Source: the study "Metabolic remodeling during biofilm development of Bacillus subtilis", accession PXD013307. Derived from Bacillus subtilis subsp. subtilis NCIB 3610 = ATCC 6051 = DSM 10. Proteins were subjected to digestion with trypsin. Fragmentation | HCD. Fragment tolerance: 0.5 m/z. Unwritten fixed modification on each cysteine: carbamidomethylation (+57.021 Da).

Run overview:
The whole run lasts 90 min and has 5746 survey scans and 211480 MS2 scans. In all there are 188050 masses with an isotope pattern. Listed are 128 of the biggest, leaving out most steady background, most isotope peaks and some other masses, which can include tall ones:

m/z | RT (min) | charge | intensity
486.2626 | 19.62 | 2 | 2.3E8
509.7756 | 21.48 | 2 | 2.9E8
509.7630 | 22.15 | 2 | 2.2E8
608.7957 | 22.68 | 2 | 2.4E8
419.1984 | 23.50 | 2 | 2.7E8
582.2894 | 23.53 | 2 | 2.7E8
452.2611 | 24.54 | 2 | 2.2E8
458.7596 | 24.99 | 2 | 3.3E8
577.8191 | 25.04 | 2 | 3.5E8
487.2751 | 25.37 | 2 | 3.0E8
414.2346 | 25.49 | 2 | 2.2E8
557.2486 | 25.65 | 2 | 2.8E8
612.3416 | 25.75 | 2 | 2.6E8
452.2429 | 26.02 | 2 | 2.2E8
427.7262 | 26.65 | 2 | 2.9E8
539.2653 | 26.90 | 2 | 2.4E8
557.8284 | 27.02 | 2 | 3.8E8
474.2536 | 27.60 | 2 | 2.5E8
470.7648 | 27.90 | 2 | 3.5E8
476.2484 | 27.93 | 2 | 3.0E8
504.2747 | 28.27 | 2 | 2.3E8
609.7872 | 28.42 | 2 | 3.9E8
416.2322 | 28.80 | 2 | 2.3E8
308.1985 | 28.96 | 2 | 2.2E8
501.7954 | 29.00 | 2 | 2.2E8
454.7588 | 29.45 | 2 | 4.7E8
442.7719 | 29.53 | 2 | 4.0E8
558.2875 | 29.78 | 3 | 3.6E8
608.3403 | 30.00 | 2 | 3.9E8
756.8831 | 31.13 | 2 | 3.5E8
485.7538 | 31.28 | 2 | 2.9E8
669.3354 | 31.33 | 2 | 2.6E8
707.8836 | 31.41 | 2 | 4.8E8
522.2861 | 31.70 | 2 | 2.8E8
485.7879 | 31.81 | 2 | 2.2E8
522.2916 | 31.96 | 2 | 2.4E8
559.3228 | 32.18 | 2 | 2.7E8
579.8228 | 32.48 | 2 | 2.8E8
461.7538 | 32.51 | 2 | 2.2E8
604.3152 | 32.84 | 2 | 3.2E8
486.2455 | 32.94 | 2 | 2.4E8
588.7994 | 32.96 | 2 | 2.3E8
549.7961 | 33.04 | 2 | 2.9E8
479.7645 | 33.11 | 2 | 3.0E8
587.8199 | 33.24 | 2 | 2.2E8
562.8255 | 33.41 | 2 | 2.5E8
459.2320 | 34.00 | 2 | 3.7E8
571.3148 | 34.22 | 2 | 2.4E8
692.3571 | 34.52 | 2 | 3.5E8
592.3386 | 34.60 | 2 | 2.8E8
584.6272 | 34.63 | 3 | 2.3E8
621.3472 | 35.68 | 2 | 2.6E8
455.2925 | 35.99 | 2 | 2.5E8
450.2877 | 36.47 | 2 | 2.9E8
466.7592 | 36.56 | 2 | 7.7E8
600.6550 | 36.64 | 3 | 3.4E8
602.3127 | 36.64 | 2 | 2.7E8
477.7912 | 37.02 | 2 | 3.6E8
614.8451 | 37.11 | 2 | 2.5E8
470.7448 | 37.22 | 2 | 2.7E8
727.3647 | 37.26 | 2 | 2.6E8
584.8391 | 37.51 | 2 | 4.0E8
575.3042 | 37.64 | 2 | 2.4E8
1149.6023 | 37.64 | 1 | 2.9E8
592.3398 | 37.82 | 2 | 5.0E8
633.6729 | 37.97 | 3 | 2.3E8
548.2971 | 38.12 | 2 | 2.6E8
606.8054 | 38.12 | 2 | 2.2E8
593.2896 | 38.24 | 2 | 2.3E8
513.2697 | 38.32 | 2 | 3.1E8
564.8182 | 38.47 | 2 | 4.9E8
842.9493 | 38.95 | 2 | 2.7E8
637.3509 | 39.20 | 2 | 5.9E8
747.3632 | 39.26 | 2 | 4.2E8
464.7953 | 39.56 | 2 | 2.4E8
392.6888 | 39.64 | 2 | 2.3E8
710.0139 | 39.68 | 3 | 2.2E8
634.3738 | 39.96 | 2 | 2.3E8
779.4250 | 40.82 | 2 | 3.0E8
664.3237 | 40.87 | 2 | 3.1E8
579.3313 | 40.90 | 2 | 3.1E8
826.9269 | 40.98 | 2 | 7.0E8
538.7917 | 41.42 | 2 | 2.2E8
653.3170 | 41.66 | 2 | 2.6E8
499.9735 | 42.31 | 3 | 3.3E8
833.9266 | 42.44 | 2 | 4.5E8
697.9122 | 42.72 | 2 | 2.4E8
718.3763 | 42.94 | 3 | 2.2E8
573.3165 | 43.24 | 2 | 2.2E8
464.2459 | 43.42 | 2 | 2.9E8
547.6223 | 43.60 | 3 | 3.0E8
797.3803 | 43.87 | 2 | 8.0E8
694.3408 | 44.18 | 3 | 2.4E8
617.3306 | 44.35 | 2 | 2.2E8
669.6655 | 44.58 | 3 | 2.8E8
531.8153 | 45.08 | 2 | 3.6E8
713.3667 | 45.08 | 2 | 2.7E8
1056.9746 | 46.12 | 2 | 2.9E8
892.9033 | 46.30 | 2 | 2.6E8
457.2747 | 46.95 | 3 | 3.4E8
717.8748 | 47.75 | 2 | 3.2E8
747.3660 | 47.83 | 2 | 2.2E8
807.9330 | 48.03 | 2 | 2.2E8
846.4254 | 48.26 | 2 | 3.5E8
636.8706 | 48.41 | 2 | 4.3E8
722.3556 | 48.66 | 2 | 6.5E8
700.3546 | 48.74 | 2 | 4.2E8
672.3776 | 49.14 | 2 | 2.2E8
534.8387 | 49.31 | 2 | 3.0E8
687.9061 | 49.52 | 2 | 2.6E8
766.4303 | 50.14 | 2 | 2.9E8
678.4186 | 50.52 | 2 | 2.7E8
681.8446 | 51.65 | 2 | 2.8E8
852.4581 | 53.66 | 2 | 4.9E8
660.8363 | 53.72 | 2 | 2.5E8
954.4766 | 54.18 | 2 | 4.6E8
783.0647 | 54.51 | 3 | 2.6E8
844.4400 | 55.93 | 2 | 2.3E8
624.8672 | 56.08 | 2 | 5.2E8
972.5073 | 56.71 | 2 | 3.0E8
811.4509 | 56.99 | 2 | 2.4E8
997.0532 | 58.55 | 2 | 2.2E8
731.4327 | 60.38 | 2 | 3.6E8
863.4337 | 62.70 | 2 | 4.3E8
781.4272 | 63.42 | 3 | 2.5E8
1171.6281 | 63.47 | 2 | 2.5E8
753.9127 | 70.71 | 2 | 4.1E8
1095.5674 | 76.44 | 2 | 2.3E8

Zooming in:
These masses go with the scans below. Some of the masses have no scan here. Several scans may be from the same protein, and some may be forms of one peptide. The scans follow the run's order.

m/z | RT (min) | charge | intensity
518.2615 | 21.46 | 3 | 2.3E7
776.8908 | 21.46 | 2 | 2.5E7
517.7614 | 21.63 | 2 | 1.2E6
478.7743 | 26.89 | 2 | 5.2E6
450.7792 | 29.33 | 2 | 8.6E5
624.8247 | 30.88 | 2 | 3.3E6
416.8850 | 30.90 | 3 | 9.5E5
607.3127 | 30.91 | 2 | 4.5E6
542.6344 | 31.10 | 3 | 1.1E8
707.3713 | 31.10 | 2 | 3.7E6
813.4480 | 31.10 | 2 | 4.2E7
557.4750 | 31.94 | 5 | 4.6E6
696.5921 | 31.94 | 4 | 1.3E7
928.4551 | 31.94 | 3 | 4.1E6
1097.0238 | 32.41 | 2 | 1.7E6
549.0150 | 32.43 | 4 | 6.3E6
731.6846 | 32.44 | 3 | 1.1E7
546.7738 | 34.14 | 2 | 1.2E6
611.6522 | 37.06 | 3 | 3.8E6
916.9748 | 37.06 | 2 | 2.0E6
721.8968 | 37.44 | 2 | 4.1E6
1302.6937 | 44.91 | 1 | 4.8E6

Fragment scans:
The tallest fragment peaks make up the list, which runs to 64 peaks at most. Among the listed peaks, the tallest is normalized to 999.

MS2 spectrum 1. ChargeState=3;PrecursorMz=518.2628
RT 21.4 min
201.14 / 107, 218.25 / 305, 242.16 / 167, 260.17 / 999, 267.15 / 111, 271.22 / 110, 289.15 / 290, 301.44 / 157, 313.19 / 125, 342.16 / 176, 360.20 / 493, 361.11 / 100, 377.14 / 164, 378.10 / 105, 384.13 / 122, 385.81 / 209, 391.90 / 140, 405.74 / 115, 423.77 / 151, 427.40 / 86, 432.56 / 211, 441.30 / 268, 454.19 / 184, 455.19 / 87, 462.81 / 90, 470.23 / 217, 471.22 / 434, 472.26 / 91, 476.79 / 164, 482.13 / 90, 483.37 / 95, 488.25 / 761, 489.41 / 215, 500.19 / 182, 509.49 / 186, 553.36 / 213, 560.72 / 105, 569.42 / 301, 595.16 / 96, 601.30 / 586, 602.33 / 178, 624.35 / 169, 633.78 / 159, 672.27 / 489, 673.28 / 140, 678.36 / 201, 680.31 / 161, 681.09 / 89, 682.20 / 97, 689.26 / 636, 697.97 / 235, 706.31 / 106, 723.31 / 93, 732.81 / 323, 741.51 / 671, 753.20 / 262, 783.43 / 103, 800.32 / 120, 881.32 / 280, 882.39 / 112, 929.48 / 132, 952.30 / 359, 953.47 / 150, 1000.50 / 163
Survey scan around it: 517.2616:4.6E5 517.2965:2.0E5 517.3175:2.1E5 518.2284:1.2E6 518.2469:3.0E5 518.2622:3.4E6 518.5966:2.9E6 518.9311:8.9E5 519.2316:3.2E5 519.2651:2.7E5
What each peak is:
y(5)	488.25
y(14)++	741.51
y(6)	601.30
y(4)	360.20
y(7)	672.27
y(5)-NH3	471.22
b(9)	952.30
y(2)	218.25
y(11)++	569.42
y(3)	289.15
b(8)	881.32
b(8)++	441.30
b(7)	753.20
y(13)++	697.97
y(5)-H2O	470.23
y(5) M+1	489.41
y(6) M+1	602.33
y(4)-H2O	342.16
b(9)++	476.79
b(7)++	377.14
y(10)	1000.50
y(12)++	633.78
b(9) M+1	953.47
y(7) M+1	673.28
y(9)	929.48
b(8) M+1	882.39
y(8)-NH3	783.43
y(4) M+1	361.11
y(5)-NH3 M+1	472.26
Leading candidate: ASQEHAEQAIQAAAK
Confidence in the match: 99%
Protein: 1-pyrroline-5-carboxylate dehydrogenase 2 (putC, P94391)

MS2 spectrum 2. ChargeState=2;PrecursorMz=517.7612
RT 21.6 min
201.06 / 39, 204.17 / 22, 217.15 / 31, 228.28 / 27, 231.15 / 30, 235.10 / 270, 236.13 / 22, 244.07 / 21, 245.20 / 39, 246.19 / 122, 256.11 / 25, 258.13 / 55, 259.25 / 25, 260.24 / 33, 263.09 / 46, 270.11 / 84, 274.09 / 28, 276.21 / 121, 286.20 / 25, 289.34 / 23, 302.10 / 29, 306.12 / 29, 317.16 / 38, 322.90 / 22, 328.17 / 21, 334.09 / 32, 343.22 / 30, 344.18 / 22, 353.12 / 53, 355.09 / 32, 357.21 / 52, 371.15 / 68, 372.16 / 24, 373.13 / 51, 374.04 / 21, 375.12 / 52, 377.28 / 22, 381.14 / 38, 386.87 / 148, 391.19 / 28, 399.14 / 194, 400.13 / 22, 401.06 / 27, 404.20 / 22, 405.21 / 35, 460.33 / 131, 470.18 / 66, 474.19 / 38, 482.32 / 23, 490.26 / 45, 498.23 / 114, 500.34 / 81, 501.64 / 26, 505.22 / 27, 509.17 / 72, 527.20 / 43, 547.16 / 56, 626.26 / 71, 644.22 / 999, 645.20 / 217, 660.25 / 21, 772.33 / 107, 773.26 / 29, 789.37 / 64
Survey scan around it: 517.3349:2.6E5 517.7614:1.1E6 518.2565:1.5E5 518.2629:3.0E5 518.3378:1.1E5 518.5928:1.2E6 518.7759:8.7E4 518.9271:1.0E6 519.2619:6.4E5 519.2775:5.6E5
What each peak is:
y(6)	644.22
a(2)	235.10
y(6) M+1	645.20
y(7)++	386.87
y(8)++	460.33
y(2)	246.19
y(7)	772.33
y(6)-H2O	626.26
b(4)-H2O	470.18
b(7)	789.37
y(5)	547.16
y(3)-H2O	357.21
y(3)	375.12
b(3)-H2O	373.13
b(2)	263.09
y(4)	490.26
b(5)-H2O	527.20
y(7) M+1	773.26
b(3)	391.19
b(6)	660.25
Leading candidate: DFKPGDEVK
Confidence in the match: 99%
Protein: Putative endonuclease MutS2 (mutSB, P94545)

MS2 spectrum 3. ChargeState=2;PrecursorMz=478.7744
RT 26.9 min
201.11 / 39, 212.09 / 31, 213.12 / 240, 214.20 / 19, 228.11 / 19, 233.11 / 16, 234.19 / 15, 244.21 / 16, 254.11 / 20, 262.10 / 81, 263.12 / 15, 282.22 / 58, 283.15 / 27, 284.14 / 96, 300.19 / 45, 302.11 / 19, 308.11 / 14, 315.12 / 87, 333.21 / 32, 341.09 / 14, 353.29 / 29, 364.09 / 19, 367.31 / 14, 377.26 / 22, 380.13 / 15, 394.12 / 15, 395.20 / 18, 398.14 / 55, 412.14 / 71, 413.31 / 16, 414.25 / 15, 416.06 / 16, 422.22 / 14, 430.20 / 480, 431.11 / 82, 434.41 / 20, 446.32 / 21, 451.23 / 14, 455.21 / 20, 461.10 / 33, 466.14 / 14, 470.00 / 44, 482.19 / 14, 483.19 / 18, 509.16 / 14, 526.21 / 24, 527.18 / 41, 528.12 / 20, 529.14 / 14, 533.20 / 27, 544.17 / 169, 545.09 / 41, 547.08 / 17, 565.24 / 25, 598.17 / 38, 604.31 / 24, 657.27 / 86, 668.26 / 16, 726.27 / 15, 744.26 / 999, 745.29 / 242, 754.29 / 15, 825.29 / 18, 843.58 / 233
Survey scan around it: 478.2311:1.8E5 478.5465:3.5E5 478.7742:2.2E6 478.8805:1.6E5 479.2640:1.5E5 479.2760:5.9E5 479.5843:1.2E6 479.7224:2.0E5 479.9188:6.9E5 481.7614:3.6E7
What each peak is:
y(7)	744.26
y(4)	430.20
y(7) M+1	745.29
b(2)	213.12
y(8)	843.58
y(5)	544.17
y(3)-H2O	315.12
y(6)	657.27
y(4) M+1	431.11
y(2)	262.10
y(4)-H2O	412.14
b(3)-H2O	282.22
b(3)	300.19
y(5) M+1	545.09
y(3)	333.21
y(5)-H2O	526.21
Leading candidate: IVSINPADK
Confidence in the match: 99%
Protein: 1-pyrroline-5-carboxylate dehydrogenase 2 (putC, P94391)

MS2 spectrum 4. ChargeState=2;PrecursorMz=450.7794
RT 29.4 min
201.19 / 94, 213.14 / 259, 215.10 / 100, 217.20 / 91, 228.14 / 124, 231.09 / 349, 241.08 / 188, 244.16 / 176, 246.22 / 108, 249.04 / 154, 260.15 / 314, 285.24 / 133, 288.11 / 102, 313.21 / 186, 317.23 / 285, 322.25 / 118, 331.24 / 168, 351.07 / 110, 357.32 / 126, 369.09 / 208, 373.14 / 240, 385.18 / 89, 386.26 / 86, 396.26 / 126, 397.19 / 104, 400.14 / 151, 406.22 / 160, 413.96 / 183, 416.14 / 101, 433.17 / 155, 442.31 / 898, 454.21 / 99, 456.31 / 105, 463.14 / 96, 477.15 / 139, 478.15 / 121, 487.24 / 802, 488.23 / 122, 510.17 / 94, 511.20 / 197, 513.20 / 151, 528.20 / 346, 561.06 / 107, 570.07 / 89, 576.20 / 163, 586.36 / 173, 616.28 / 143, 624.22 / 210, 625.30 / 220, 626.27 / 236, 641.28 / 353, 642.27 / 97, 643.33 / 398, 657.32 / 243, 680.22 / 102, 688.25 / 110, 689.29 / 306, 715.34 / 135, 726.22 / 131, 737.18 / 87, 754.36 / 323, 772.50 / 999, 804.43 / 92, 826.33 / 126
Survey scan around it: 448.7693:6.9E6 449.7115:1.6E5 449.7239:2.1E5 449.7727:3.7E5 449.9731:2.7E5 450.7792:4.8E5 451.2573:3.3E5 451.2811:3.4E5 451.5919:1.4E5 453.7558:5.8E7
What each peak is:
y(7)	772.50
b(6)	641.28
b(5)	528.20
b(7)	754.36
y(2)	260.15
y(3)	373.14
b(6)-NH3	624.22
b(5)-NH3	511.20
y(5)	616.28
y(6)	715.34
b(3)	285.24
y(4)	488.23
b(6) M+1	642.27
b(5)-H2O	510.17
Leading candidate: KGVQDLLK
Confidence in the match: 99%
Protein: Putative endonuclease MutS2 (mutSB, P94545)

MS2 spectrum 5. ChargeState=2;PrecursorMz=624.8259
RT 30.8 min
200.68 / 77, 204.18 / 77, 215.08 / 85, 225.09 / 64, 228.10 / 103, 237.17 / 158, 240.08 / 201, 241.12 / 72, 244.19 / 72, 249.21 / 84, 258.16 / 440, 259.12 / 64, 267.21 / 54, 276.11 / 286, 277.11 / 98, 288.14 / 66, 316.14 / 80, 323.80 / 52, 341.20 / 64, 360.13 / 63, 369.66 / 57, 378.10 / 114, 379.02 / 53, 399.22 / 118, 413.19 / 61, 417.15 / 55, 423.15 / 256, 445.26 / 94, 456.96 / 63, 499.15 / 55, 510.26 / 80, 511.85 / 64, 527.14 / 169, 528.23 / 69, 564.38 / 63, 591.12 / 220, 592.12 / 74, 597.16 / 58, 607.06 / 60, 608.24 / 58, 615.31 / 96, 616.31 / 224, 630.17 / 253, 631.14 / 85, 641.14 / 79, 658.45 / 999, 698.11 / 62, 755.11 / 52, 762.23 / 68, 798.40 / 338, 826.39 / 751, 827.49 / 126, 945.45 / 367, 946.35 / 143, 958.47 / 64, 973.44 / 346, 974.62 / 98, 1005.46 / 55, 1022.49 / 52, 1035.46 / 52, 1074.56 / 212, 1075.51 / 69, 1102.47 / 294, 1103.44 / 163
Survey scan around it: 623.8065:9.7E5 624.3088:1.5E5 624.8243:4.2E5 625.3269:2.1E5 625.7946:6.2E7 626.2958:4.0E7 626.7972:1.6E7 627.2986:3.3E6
What each peak is:
b(6)	658.45
b(8)	826.39
a(9)	945.45
b(9)	973.44
a(8)	798.40
b(10)	1102.47
y(2)	276.11
y(3)	423.15
y(5)	591.12
y(10)-H2O or a(10)	1074.56
b(5)	527.14
b(10) M+1	1103.44
b(8) M+1	827.49
b(3)	399.22
b(7)++	378.10
b(9) M+1	974.62
b(5)-NH3	510.26
y(5) M+1	592.12
b(5) M+1	528.23
Leading candidate: RLEGAMPAFEK
Confidence in the match: 99%
Protein: Putative endonuclease MutS2 (mutSB, P94545)

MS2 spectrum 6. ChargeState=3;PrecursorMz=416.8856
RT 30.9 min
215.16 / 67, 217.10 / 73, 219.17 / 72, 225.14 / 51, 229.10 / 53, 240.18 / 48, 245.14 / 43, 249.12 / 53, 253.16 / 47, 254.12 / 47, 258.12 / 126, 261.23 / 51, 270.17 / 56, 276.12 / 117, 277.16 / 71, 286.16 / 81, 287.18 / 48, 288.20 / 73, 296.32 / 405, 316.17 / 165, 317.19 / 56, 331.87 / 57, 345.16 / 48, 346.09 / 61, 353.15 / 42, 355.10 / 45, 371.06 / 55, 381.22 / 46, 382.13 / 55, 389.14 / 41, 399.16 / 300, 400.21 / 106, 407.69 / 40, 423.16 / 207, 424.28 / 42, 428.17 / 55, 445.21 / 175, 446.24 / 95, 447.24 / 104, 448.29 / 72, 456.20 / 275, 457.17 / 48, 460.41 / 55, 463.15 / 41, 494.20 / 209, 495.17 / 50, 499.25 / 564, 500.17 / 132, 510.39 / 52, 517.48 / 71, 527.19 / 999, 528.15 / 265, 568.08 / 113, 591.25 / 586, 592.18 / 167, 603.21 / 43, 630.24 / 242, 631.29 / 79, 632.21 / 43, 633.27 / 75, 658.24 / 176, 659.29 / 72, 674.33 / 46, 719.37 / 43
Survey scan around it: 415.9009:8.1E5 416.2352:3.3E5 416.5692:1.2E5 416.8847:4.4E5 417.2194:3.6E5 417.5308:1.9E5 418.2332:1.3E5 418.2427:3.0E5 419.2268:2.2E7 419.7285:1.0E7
Same neutral mass as scan 5, at another charge and at about the same time. Shared peaks include that scan's b(3), b(5), b(6), y(2), y(3) and y(5).
What each peak is:
b(5)	527.19
y(5)	591.25
y(5)++	296.32
b(3)	399.16
b(4)	456.20
b(5) M+1	528.15
y(4)	494.20
y(3)	423.16
b(6)	658.24
y(5) M+1	592.18
y(2)-H2O	258.12
y(2)	276.12
b(3) M+1	400.21
b(6) M+1	659.29
b(2)	270.17
b(3)-NH3	382.13
y(4) M+1	495.17
b(4) M+1	457.17
b(2)-NH3	253.16
y(3) M+1	424.28
Leading candidate: RLEGAMPAFEK
Confidence in the match: 99%
Protein: Putative endonuclease MutS2 (mutSB, P94545)

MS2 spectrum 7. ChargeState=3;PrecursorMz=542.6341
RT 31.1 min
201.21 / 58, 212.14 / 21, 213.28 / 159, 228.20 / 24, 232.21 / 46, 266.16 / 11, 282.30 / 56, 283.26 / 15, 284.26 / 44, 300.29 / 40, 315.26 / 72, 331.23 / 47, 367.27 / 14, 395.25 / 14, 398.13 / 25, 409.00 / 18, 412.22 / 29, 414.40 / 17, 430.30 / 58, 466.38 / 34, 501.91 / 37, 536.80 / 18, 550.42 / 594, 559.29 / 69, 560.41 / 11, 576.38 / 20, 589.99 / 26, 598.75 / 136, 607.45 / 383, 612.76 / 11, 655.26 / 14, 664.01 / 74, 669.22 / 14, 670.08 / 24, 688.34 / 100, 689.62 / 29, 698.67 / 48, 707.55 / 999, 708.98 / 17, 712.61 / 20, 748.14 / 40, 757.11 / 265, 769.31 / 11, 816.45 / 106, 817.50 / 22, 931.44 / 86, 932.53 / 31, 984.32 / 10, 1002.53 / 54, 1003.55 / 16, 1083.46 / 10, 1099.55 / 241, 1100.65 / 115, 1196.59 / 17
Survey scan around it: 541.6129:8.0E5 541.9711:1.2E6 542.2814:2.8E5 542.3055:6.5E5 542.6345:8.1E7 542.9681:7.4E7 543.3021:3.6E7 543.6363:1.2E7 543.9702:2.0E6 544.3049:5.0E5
Relative to scan 3, this peptide measures about 669.35 Da heavier. Recurring here: scan 3's b(2) and b(3). Shifted by that mass: scan 3's y(2) to 931.44 (y(8) here), y(3) to 1002.53 (y(9) here), y(4) to 1099.55 (y(10) here).
What each peak is:
y(13)++	707.55
y(10)++	550.42
y(11)++	607.45
y(14)++	757.11
y(10)	1099.55
b(2)	213.28
y(10) M+1	1100.65
y(7)	816.45
y(6)	688.34
y(8)	931.44
y(12)++	664.01
y(5)	559.29
y(4)	430.30
y(9)	1002.53
y(3)	331.23
y(2)	232.21
b(3)	300.29
y(9)++	501.91
y(8)++	466.38
y(8) M+1	932.53
y(4)-H2O	412.22
b(11)-H2O++	589.99
y(7) M+1	817.50
b(11)	1196.59
y(9) M+1	1003.55
y(5) M+1	560.41
Leading candidate: IVSINPADKEEVVGR
Confidence in the match: 99%
Protein: 1-pyrroline-5-carboxylate dehydrogenase 2 (putC, P94391)

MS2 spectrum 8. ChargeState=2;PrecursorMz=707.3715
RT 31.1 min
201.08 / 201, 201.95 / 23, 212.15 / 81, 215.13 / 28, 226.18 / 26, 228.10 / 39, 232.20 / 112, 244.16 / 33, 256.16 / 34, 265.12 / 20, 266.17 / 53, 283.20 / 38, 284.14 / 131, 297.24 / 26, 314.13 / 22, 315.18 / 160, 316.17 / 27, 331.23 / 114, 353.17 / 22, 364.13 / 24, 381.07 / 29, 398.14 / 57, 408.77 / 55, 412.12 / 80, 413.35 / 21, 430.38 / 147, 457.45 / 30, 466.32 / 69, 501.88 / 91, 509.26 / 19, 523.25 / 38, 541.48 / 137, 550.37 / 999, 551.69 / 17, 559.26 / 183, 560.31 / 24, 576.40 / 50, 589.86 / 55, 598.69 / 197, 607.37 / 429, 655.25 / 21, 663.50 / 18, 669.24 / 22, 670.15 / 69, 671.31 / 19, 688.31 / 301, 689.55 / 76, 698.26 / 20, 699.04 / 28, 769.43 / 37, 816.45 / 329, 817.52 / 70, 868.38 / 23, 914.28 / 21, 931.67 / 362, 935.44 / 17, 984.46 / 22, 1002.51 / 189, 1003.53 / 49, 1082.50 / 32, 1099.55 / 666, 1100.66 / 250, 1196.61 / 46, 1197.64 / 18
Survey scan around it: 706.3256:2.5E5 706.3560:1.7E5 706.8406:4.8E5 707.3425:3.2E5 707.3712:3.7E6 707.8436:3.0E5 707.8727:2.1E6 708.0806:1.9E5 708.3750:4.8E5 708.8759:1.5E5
Compared with scan 7, the neutral mass is about 212.15 Da lighter. The two peak together, so the shorter may have broken off the longer in the ion source. Recurring here: that scan's y(6), y(7), y(8), y(9), y(9)++, y(10), y(10)++ and y(11)++.
What each peak is:
y(10)++	550.37
y(10)	1099.55
y(11)++	607.37
y(8)	931.67
y(7)	816.45
y(6)	688.31
y(10) M+1	1100.66
b(2)	201.08
y(9)	1002.51
y(5)	559.26
b(3)	315.18
y(4)	430.38
y(3)	331.23
y(2)	232.20
y(9)++	501.88
b(4)	412.12
y(7) M+1	817.52
y(7)++	408.77
y(9) M+1	1003.53
y(11)-NH3	1196.61
y(10)-NH3	1082.50
y(2)-NH3	215.13
b(3)-H2O	297.24
y(5) M+1	560.31
y(3)-NH3	314.13
y(11)-NH3 M+1	1197.64
Leading candidate: SINPADKEEVVGR
Confidence in the match: 99%
Protein: 1-pyrroline-5-carboxylate dehydrogenase 2 (putC, P94391)

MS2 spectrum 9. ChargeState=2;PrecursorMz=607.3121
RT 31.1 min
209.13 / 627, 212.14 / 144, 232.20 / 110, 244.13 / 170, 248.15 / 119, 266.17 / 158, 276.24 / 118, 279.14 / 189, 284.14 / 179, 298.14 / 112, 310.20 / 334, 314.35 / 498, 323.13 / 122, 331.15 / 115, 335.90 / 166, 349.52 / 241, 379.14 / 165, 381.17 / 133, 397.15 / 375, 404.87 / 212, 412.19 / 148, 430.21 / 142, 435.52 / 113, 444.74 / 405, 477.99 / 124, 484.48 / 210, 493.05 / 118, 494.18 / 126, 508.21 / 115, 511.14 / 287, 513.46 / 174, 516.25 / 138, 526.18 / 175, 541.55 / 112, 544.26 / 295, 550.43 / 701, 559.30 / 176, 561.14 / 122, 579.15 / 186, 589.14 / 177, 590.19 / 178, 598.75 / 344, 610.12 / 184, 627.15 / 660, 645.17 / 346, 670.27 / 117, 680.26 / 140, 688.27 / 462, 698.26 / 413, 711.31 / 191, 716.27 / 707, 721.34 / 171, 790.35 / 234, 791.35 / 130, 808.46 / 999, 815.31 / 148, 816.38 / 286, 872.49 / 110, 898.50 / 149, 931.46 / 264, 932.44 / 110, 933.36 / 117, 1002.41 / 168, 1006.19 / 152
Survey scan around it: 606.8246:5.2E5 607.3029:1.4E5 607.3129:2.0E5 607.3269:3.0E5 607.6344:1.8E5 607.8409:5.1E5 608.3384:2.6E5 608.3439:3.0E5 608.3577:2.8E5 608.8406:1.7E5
Relative to scan 8, this peptide measures about 200.12 Da lighter. Recurring here: scan 8's y(3), y(4), y(5), y(6), y(7), y(8), y(9) and y(10)++. Shifted by that mass: that scan's b(4) to 212.14 (b(2) here).
What each peak is:
y(10)++	550.43
y(6)	688.27
y(7)	816.38
y(8)	931.46
y(5)	559.30
b(5)	526.18
y(9)	1002.41
b(3)-NH3	266.17
y(4)-H2O	412.19
b(2)	212.14
y(4)	430.21
b(4)-NH3	381.17
y(6)-H2O	670.27
b(5)-H2O	508.21
y(3)	331.15
y(8) M+1	932.44
y(2)	232.20
Leading candidate: NPADKEEVVGR
Confidence in the match: 99%
Protein: 1-pyrroline-5-carboxylate dehydrogenase 2 (putC, P94391)

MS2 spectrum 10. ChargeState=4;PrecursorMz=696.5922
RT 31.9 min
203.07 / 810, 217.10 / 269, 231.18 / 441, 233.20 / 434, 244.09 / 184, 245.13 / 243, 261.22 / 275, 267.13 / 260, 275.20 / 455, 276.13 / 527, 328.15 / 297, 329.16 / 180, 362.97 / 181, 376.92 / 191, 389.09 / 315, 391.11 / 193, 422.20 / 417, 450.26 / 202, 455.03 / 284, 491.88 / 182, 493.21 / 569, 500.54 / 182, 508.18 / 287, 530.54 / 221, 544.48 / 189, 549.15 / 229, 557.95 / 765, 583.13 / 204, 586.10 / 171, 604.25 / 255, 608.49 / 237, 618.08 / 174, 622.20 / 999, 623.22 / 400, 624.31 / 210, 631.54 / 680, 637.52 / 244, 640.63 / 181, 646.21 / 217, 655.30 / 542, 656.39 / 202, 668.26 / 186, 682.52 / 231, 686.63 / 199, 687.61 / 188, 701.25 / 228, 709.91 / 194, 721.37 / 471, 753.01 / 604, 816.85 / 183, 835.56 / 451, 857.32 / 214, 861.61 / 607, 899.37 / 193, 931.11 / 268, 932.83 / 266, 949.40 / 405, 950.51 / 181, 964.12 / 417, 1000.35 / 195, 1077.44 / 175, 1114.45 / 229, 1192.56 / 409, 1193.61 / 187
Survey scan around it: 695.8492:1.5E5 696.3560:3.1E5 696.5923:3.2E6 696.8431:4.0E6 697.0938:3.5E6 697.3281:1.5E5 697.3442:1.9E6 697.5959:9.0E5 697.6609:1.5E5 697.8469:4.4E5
What each peak is:
y(5)	622.20
b(2)	203.07
y(4)	493.21
y(6)	721.37
y(2)	275.20
y(7)	835.56
y(3)	422.20
y(16)++	964.12
y(10)	1192.56
y(8)	949.40
y(5) M+1	623.22
y(5)-H2O	604.25
b(7)	857.32
y(10) M+1	1193.61
y(8) M+1	950.51
y(9)	1077.44
Leading candidate: TTPYKHEPFTNFQDQNNVEAFKK
Confidence in the match: 99%
Protein: 1-pyrroline-5-carboxylate dehydrogenase 2 (putC, P94391)

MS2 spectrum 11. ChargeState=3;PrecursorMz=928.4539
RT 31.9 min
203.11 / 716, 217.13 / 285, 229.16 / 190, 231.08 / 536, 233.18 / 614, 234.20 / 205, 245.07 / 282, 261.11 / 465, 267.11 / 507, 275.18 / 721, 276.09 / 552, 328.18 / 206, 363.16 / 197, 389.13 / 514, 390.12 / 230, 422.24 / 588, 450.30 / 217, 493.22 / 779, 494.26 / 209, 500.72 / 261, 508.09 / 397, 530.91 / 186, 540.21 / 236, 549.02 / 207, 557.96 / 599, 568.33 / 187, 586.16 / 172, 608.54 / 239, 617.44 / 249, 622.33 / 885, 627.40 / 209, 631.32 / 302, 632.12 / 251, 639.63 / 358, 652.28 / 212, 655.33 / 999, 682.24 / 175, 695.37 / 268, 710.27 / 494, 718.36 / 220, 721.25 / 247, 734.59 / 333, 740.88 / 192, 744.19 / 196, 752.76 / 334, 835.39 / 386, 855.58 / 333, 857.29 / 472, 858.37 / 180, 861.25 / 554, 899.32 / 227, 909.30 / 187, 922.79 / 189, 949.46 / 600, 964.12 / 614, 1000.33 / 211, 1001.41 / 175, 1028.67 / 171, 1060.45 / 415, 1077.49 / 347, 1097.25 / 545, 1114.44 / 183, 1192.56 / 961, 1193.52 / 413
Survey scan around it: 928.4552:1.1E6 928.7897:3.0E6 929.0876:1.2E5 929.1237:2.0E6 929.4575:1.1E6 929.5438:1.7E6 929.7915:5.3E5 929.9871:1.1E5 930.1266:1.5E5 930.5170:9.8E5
Same neutral mass as scan 10, at another charge and at about the same time. Recurring here: scan 10's y(3), y(4), y(5), y(7), y(8), y(9), y(10) and y(16)++.
What each peak is:
y(10)	1192.56
y(5)	622.33
y(4)	493.22
y(2)	275.18
b(2)	203.11
y(16)++	964.12
y(8)	949.46
y(3)	422.24
y(21)+++	861.25
y(18)++	1097.25
b(7)	857.29
y(10) M+1	1193.52
y(7)	835.39
y(9)	1077.49
y(12)++	734.59
y(4) M+1	494.26
prec-H2O+++	922.79
b(7) M+1	858.37
y(17)++	1028.67
Leading candidate: TTPYKHEPFTNFQDQNNVEAFKK
Confidence in the match: 99%
Protein: 1-pyrroline-5-carboxylate dehydrogenase 2 (putC, P94391)

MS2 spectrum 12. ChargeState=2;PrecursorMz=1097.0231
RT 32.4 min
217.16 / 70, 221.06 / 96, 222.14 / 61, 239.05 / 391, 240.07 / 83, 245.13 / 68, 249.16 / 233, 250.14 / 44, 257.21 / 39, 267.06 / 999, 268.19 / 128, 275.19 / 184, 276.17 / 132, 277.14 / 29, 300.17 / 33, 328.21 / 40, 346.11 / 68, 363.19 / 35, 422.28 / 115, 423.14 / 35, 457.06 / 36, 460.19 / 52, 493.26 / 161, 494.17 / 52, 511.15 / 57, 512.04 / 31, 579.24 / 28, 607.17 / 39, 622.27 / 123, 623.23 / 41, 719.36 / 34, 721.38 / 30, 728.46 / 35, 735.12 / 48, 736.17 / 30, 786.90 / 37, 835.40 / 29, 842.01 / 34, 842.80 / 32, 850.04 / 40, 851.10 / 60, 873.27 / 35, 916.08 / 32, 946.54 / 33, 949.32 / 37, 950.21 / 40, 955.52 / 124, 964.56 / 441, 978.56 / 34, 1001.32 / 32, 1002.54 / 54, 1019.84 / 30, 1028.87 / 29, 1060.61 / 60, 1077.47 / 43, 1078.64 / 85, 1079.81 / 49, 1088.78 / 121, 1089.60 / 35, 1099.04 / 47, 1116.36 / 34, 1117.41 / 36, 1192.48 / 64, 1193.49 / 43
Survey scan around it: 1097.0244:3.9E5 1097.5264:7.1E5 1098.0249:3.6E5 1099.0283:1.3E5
Against scan 10, this peptide measures about 590.31 Da lighter. Recurring here: scan 10's y(3), y(4), y(5), y(6), y(7), y(8), y(9) and y(10). Shifted by that mass: that scan's b(7) to 267.06 (b(2) here).
What each peak is:
b(2)	267.06
a(2)	239.05
b(2)-H2O	249.16
y(2)	275.19
y(4)	493.26
y(5)	622.27
prec-NH3++	1088.78
y(3)	422.28
b(3)-H2O	346.11
y(10)	1192.48
b(4)	511.15
y(10) M+1	1193.49
y(9)	1077.47
y(5) M+1	623.23
y(2)-H2O	257.21
y(8)	949.32
y(3) M+1	423.14
b(7)	873.27
b(9)	1116.36
b(8)	1001.32
y(6)	721.38
y(7)	835.40
Leading candidate: HEPFTNFQDQNNVEAFKK
Confidence in the match: 99%
Protein: 1-pyrroline-5-carboxylate dehydrogenase 2 (putC, P94391)

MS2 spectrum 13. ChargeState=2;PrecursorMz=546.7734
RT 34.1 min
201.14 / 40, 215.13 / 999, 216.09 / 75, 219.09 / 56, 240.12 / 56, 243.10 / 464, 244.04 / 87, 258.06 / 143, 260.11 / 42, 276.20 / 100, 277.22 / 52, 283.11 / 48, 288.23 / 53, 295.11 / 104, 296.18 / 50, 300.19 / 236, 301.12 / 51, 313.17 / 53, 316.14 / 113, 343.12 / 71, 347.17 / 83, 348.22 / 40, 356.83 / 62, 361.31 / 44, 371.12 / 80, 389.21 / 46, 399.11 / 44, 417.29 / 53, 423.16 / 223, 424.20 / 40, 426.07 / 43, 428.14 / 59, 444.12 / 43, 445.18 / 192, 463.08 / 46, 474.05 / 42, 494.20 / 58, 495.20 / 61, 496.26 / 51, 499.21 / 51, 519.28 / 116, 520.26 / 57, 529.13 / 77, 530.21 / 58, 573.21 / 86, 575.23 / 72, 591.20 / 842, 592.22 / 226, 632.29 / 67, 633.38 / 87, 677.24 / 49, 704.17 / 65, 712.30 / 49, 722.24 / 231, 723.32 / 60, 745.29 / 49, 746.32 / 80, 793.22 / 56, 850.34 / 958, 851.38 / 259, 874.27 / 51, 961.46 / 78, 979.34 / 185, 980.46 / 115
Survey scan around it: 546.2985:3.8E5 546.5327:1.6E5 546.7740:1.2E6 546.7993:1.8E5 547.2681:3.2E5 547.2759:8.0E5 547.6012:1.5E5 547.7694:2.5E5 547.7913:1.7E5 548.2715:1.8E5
Relative to scan 6, the neutral mass is about 156.10 Da lighter. The peaks in common include scan 6's y(2), y(3), y(4) and y(5). Shifted by that mass: that scan's b(3) to 243.10 (b(2) here), b(4) to 300.19 (b(3) here), b(5) to 371.12 (b(4) here).
What each peak is:
a(2)	215.13
y(8)	850.34
y(5)	591.20
b(2)	243.10
y(8) M+1	851.38
b(3)	300.19
y(6)	722.24
y(5) M+1	592.22
y(3)	423.16
y(9)	979.34
y(2)-H2O	258.06
y(9) M+1	980.46
y(2)	276.20
y(5)-H2O	573.21
b(4)	371.12
y(9)-H2O	961.46
a(4)	343.12
y(6) M+1	723.32
y(4)	494.20
y(3) M+1	424.20
Leading candidate: LEGAMPAFEK
Confidence in the match: 99%
Protein: Putative endonuclease MutS2 (mutSB, P94545)

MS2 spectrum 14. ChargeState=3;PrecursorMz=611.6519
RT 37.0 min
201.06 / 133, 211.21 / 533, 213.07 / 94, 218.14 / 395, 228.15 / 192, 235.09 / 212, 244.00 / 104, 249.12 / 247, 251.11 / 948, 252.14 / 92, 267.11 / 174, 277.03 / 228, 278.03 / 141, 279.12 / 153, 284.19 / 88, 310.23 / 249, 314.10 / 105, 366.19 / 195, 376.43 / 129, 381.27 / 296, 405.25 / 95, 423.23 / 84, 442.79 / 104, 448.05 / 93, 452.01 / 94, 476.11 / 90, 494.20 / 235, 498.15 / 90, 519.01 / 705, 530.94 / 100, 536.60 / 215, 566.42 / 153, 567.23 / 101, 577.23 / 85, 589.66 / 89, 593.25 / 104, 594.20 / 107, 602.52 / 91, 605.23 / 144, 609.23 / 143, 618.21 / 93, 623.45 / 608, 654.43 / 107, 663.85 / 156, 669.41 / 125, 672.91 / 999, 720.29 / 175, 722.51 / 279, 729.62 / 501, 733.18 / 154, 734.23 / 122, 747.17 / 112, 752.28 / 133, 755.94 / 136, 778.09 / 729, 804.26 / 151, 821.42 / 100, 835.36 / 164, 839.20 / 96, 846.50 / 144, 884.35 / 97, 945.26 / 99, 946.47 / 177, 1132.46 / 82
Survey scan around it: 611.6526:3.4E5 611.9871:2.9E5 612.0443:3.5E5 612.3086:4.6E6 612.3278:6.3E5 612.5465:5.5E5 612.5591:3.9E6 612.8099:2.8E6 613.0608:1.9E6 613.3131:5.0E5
What each peak is:
y(12)++	672.91
a(2)	251.11
y(14)++	778.09
y(14)+++	519.01
y(11)++	623.45
y(13)++	729.62
y(2)	218.14
b(2)	279.12
y(4)	448.05
y(5)	577.23
y(10)	1132.46
Leading candidate: DYPLVINGERVETEAK
Confidence in the match: 99%
Protein: 1-pyrroline-5-carboxylate dehydrogenase 2 (putC, P94391)

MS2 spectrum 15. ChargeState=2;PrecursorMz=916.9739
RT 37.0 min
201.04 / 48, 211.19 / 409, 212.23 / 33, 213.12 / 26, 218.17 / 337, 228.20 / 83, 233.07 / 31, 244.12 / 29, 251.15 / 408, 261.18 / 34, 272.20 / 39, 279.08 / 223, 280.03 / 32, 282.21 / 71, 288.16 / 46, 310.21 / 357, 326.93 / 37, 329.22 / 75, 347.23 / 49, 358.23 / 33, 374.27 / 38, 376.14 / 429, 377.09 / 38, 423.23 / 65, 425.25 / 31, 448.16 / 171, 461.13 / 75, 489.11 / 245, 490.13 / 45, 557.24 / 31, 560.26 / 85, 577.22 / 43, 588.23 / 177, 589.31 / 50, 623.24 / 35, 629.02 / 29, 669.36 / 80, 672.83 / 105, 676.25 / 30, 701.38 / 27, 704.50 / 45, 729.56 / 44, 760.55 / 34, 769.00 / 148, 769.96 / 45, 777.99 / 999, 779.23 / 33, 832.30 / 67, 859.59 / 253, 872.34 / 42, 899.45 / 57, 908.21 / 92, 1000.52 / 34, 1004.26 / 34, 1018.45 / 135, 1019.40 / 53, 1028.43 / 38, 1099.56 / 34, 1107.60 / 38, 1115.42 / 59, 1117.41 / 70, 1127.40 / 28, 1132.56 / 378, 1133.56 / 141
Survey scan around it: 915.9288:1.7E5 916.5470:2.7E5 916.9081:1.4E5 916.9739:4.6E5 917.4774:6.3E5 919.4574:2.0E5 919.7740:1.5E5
The same neutral mass as scan 14, in a different charge state and at about the same time. Shared peaks include scan 14's b(2), y(2), y(4), y(5), y(10), y(11)++, y(12)++ and y(14)++.
What each peak is:
y(14)++	777.99
b(3)	376.14
a(2)	251.15
y(10)	1132.56
y(2)	218.17
y(15)++	859.59
b(4)	489.11
b(2)	279.08
b(5)	588.23
y(4)	448.16
y(14)-H2O++	769.00
y(10) M+1	1133.56
y(9)	1018.45
y(12)++	672.83
prec-H2O++	908.21
a(5)	560.26
y(3)-H2O	329.22
a(4)	461.13
y(7)	832.30
y(10)-NH3	1115.42
y(9) M+1	1019.40
b(5) M+1	589.31
y(3)	347.23
y(2)-NH3	201.04
b(4) M+1	490.13
y(5)	577.22
b(8)	872.34
b(3) M+1	377.09
y(11)++	623.24
y(9)-H2O	1000.52
b(3)-H2O	358.23
y(6)	676.25
b(6)	701.38
Leading candidate: DYPLVINGERVETEAK
Confidence in the match: 99%
Protein: 1-pyrroline-5-carboxylate dehydrogenase 2 (putC, P94391)

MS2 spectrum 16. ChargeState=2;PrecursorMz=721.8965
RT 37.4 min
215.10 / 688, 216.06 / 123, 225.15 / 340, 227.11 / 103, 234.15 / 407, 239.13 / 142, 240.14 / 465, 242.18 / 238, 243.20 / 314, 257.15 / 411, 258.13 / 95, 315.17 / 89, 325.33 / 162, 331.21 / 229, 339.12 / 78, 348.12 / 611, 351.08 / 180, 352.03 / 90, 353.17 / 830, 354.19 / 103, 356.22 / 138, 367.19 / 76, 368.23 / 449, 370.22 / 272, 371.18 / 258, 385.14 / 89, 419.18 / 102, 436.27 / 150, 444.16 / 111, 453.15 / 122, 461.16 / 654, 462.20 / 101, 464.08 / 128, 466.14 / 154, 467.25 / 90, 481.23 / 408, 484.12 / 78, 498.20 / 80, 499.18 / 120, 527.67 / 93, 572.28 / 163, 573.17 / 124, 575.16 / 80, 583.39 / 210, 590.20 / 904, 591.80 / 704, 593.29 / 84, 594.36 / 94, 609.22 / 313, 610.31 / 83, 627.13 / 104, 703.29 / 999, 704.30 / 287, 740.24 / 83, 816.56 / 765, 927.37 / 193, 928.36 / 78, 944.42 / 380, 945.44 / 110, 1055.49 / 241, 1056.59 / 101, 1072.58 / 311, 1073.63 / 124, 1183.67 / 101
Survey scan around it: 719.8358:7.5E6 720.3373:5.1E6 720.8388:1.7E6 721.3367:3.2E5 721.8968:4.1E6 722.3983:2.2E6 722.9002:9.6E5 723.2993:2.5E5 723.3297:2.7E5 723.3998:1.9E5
What each peak is:
y(6)	703.29
y(5)	590.20
b(3)-H2O	353.17
y(7)	816.56
a(2)	215.10
y(4)	461.16
y(3)	348.12
b(4)-H2O	481.23
y(2)	234.15
y(8)	944.42
b(2)-H2O	225.15
b(2)	243.20
b(5)-H2O	609.22
y(9)	1072.58
y(6) M+1	704.30
y(9)-NH3	1055.49
y(3)-NH3	331.21
y(5)-H2O	572.28
y(9) M+1	1073.63
b(4)	499.18
y(4)-NH3	444.16
y(8) M+1	945.44
b(5)	627.13
y(4) M+1	462.20
y(9)-NH3 M+1	1056.59
y(10)-NH3	1183.67
b(6)	740.24
Leading candidate: ELQQQIIELNSK
Confidence in the match: 99%
Protein: Putative endonuclease MutS2 (mutSB, P94545)

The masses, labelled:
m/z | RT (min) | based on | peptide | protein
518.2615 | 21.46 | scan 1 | ASQEHAEQAIQAAAK | putC
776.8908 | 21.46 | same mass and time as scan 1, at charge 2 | ASQEHAEQAIQAAAK | putC
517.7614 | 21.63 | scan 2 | DFKPGDEVK | mutSB
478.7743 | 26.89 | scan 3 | IVSINPADK | putC
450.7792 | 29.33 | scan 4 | KGVQDLLK | mutSB
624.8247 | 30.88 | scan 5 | RLEGAMPAFEK | mutSB
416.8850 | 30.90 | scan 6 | RLEGAMPAFEK | mutSB
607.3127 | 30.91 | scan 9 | NPADKEEVVGR | putC
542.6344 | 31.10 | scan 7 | IVSINPADKEEVVGR | putC
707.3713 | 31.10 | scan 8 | SINPADKEEVVGR | putC
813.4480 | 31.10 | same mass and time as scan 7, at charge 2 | IVSINPADKEEVVGR | putC
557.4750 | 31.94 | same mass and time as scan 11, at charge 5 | TTPYKHEPFTNFQDQNNVEAFKK | putC
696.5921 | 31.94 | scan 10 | TTPYKHEPFTNFQDQNNVEAFKK | putC
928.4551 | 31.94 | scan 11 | TTPYKHEPFTNFQDQNNVEAFKK | putC
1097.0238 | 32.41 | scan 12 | HEPFTNFQDQNNVEAFKK | putC
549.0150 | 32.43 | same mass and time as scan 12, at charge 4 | HEPFTNFQDQNNVEAFKK | putC
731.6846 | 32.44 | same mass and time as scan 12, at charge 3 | HEPFTNFQDQNNVEAFKK | putC
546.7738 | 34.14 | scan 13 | LEGAMPAFEK | mutSB
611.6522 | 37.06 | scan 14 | DYPLVINGERVETEAK | putC
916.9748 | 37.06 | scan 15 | DYPLVINGERVETEAK | putC
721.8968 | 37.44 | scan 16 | ELQQQIIELNSK | mutSB
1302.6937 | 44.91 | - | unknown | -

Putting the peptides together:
- Scans 1, 3, 7, 8, 9, 10, 11, 12, 14 and 15: 8 peptides of 1-pyrroline-5-carboxylate dehydrogenase 2 (putC, P94391). These scans cover residues 2-24, 36-66 and 70-84 of its 515 residues.
- Scans 2, 4, 5, 6, 13 and 16: 5 peptides of Putative endonuclease MutS2 (mutSB, P94545). These scans cover residues 553-564, 615-625, 638-646 and 752-759 of its 785 residues.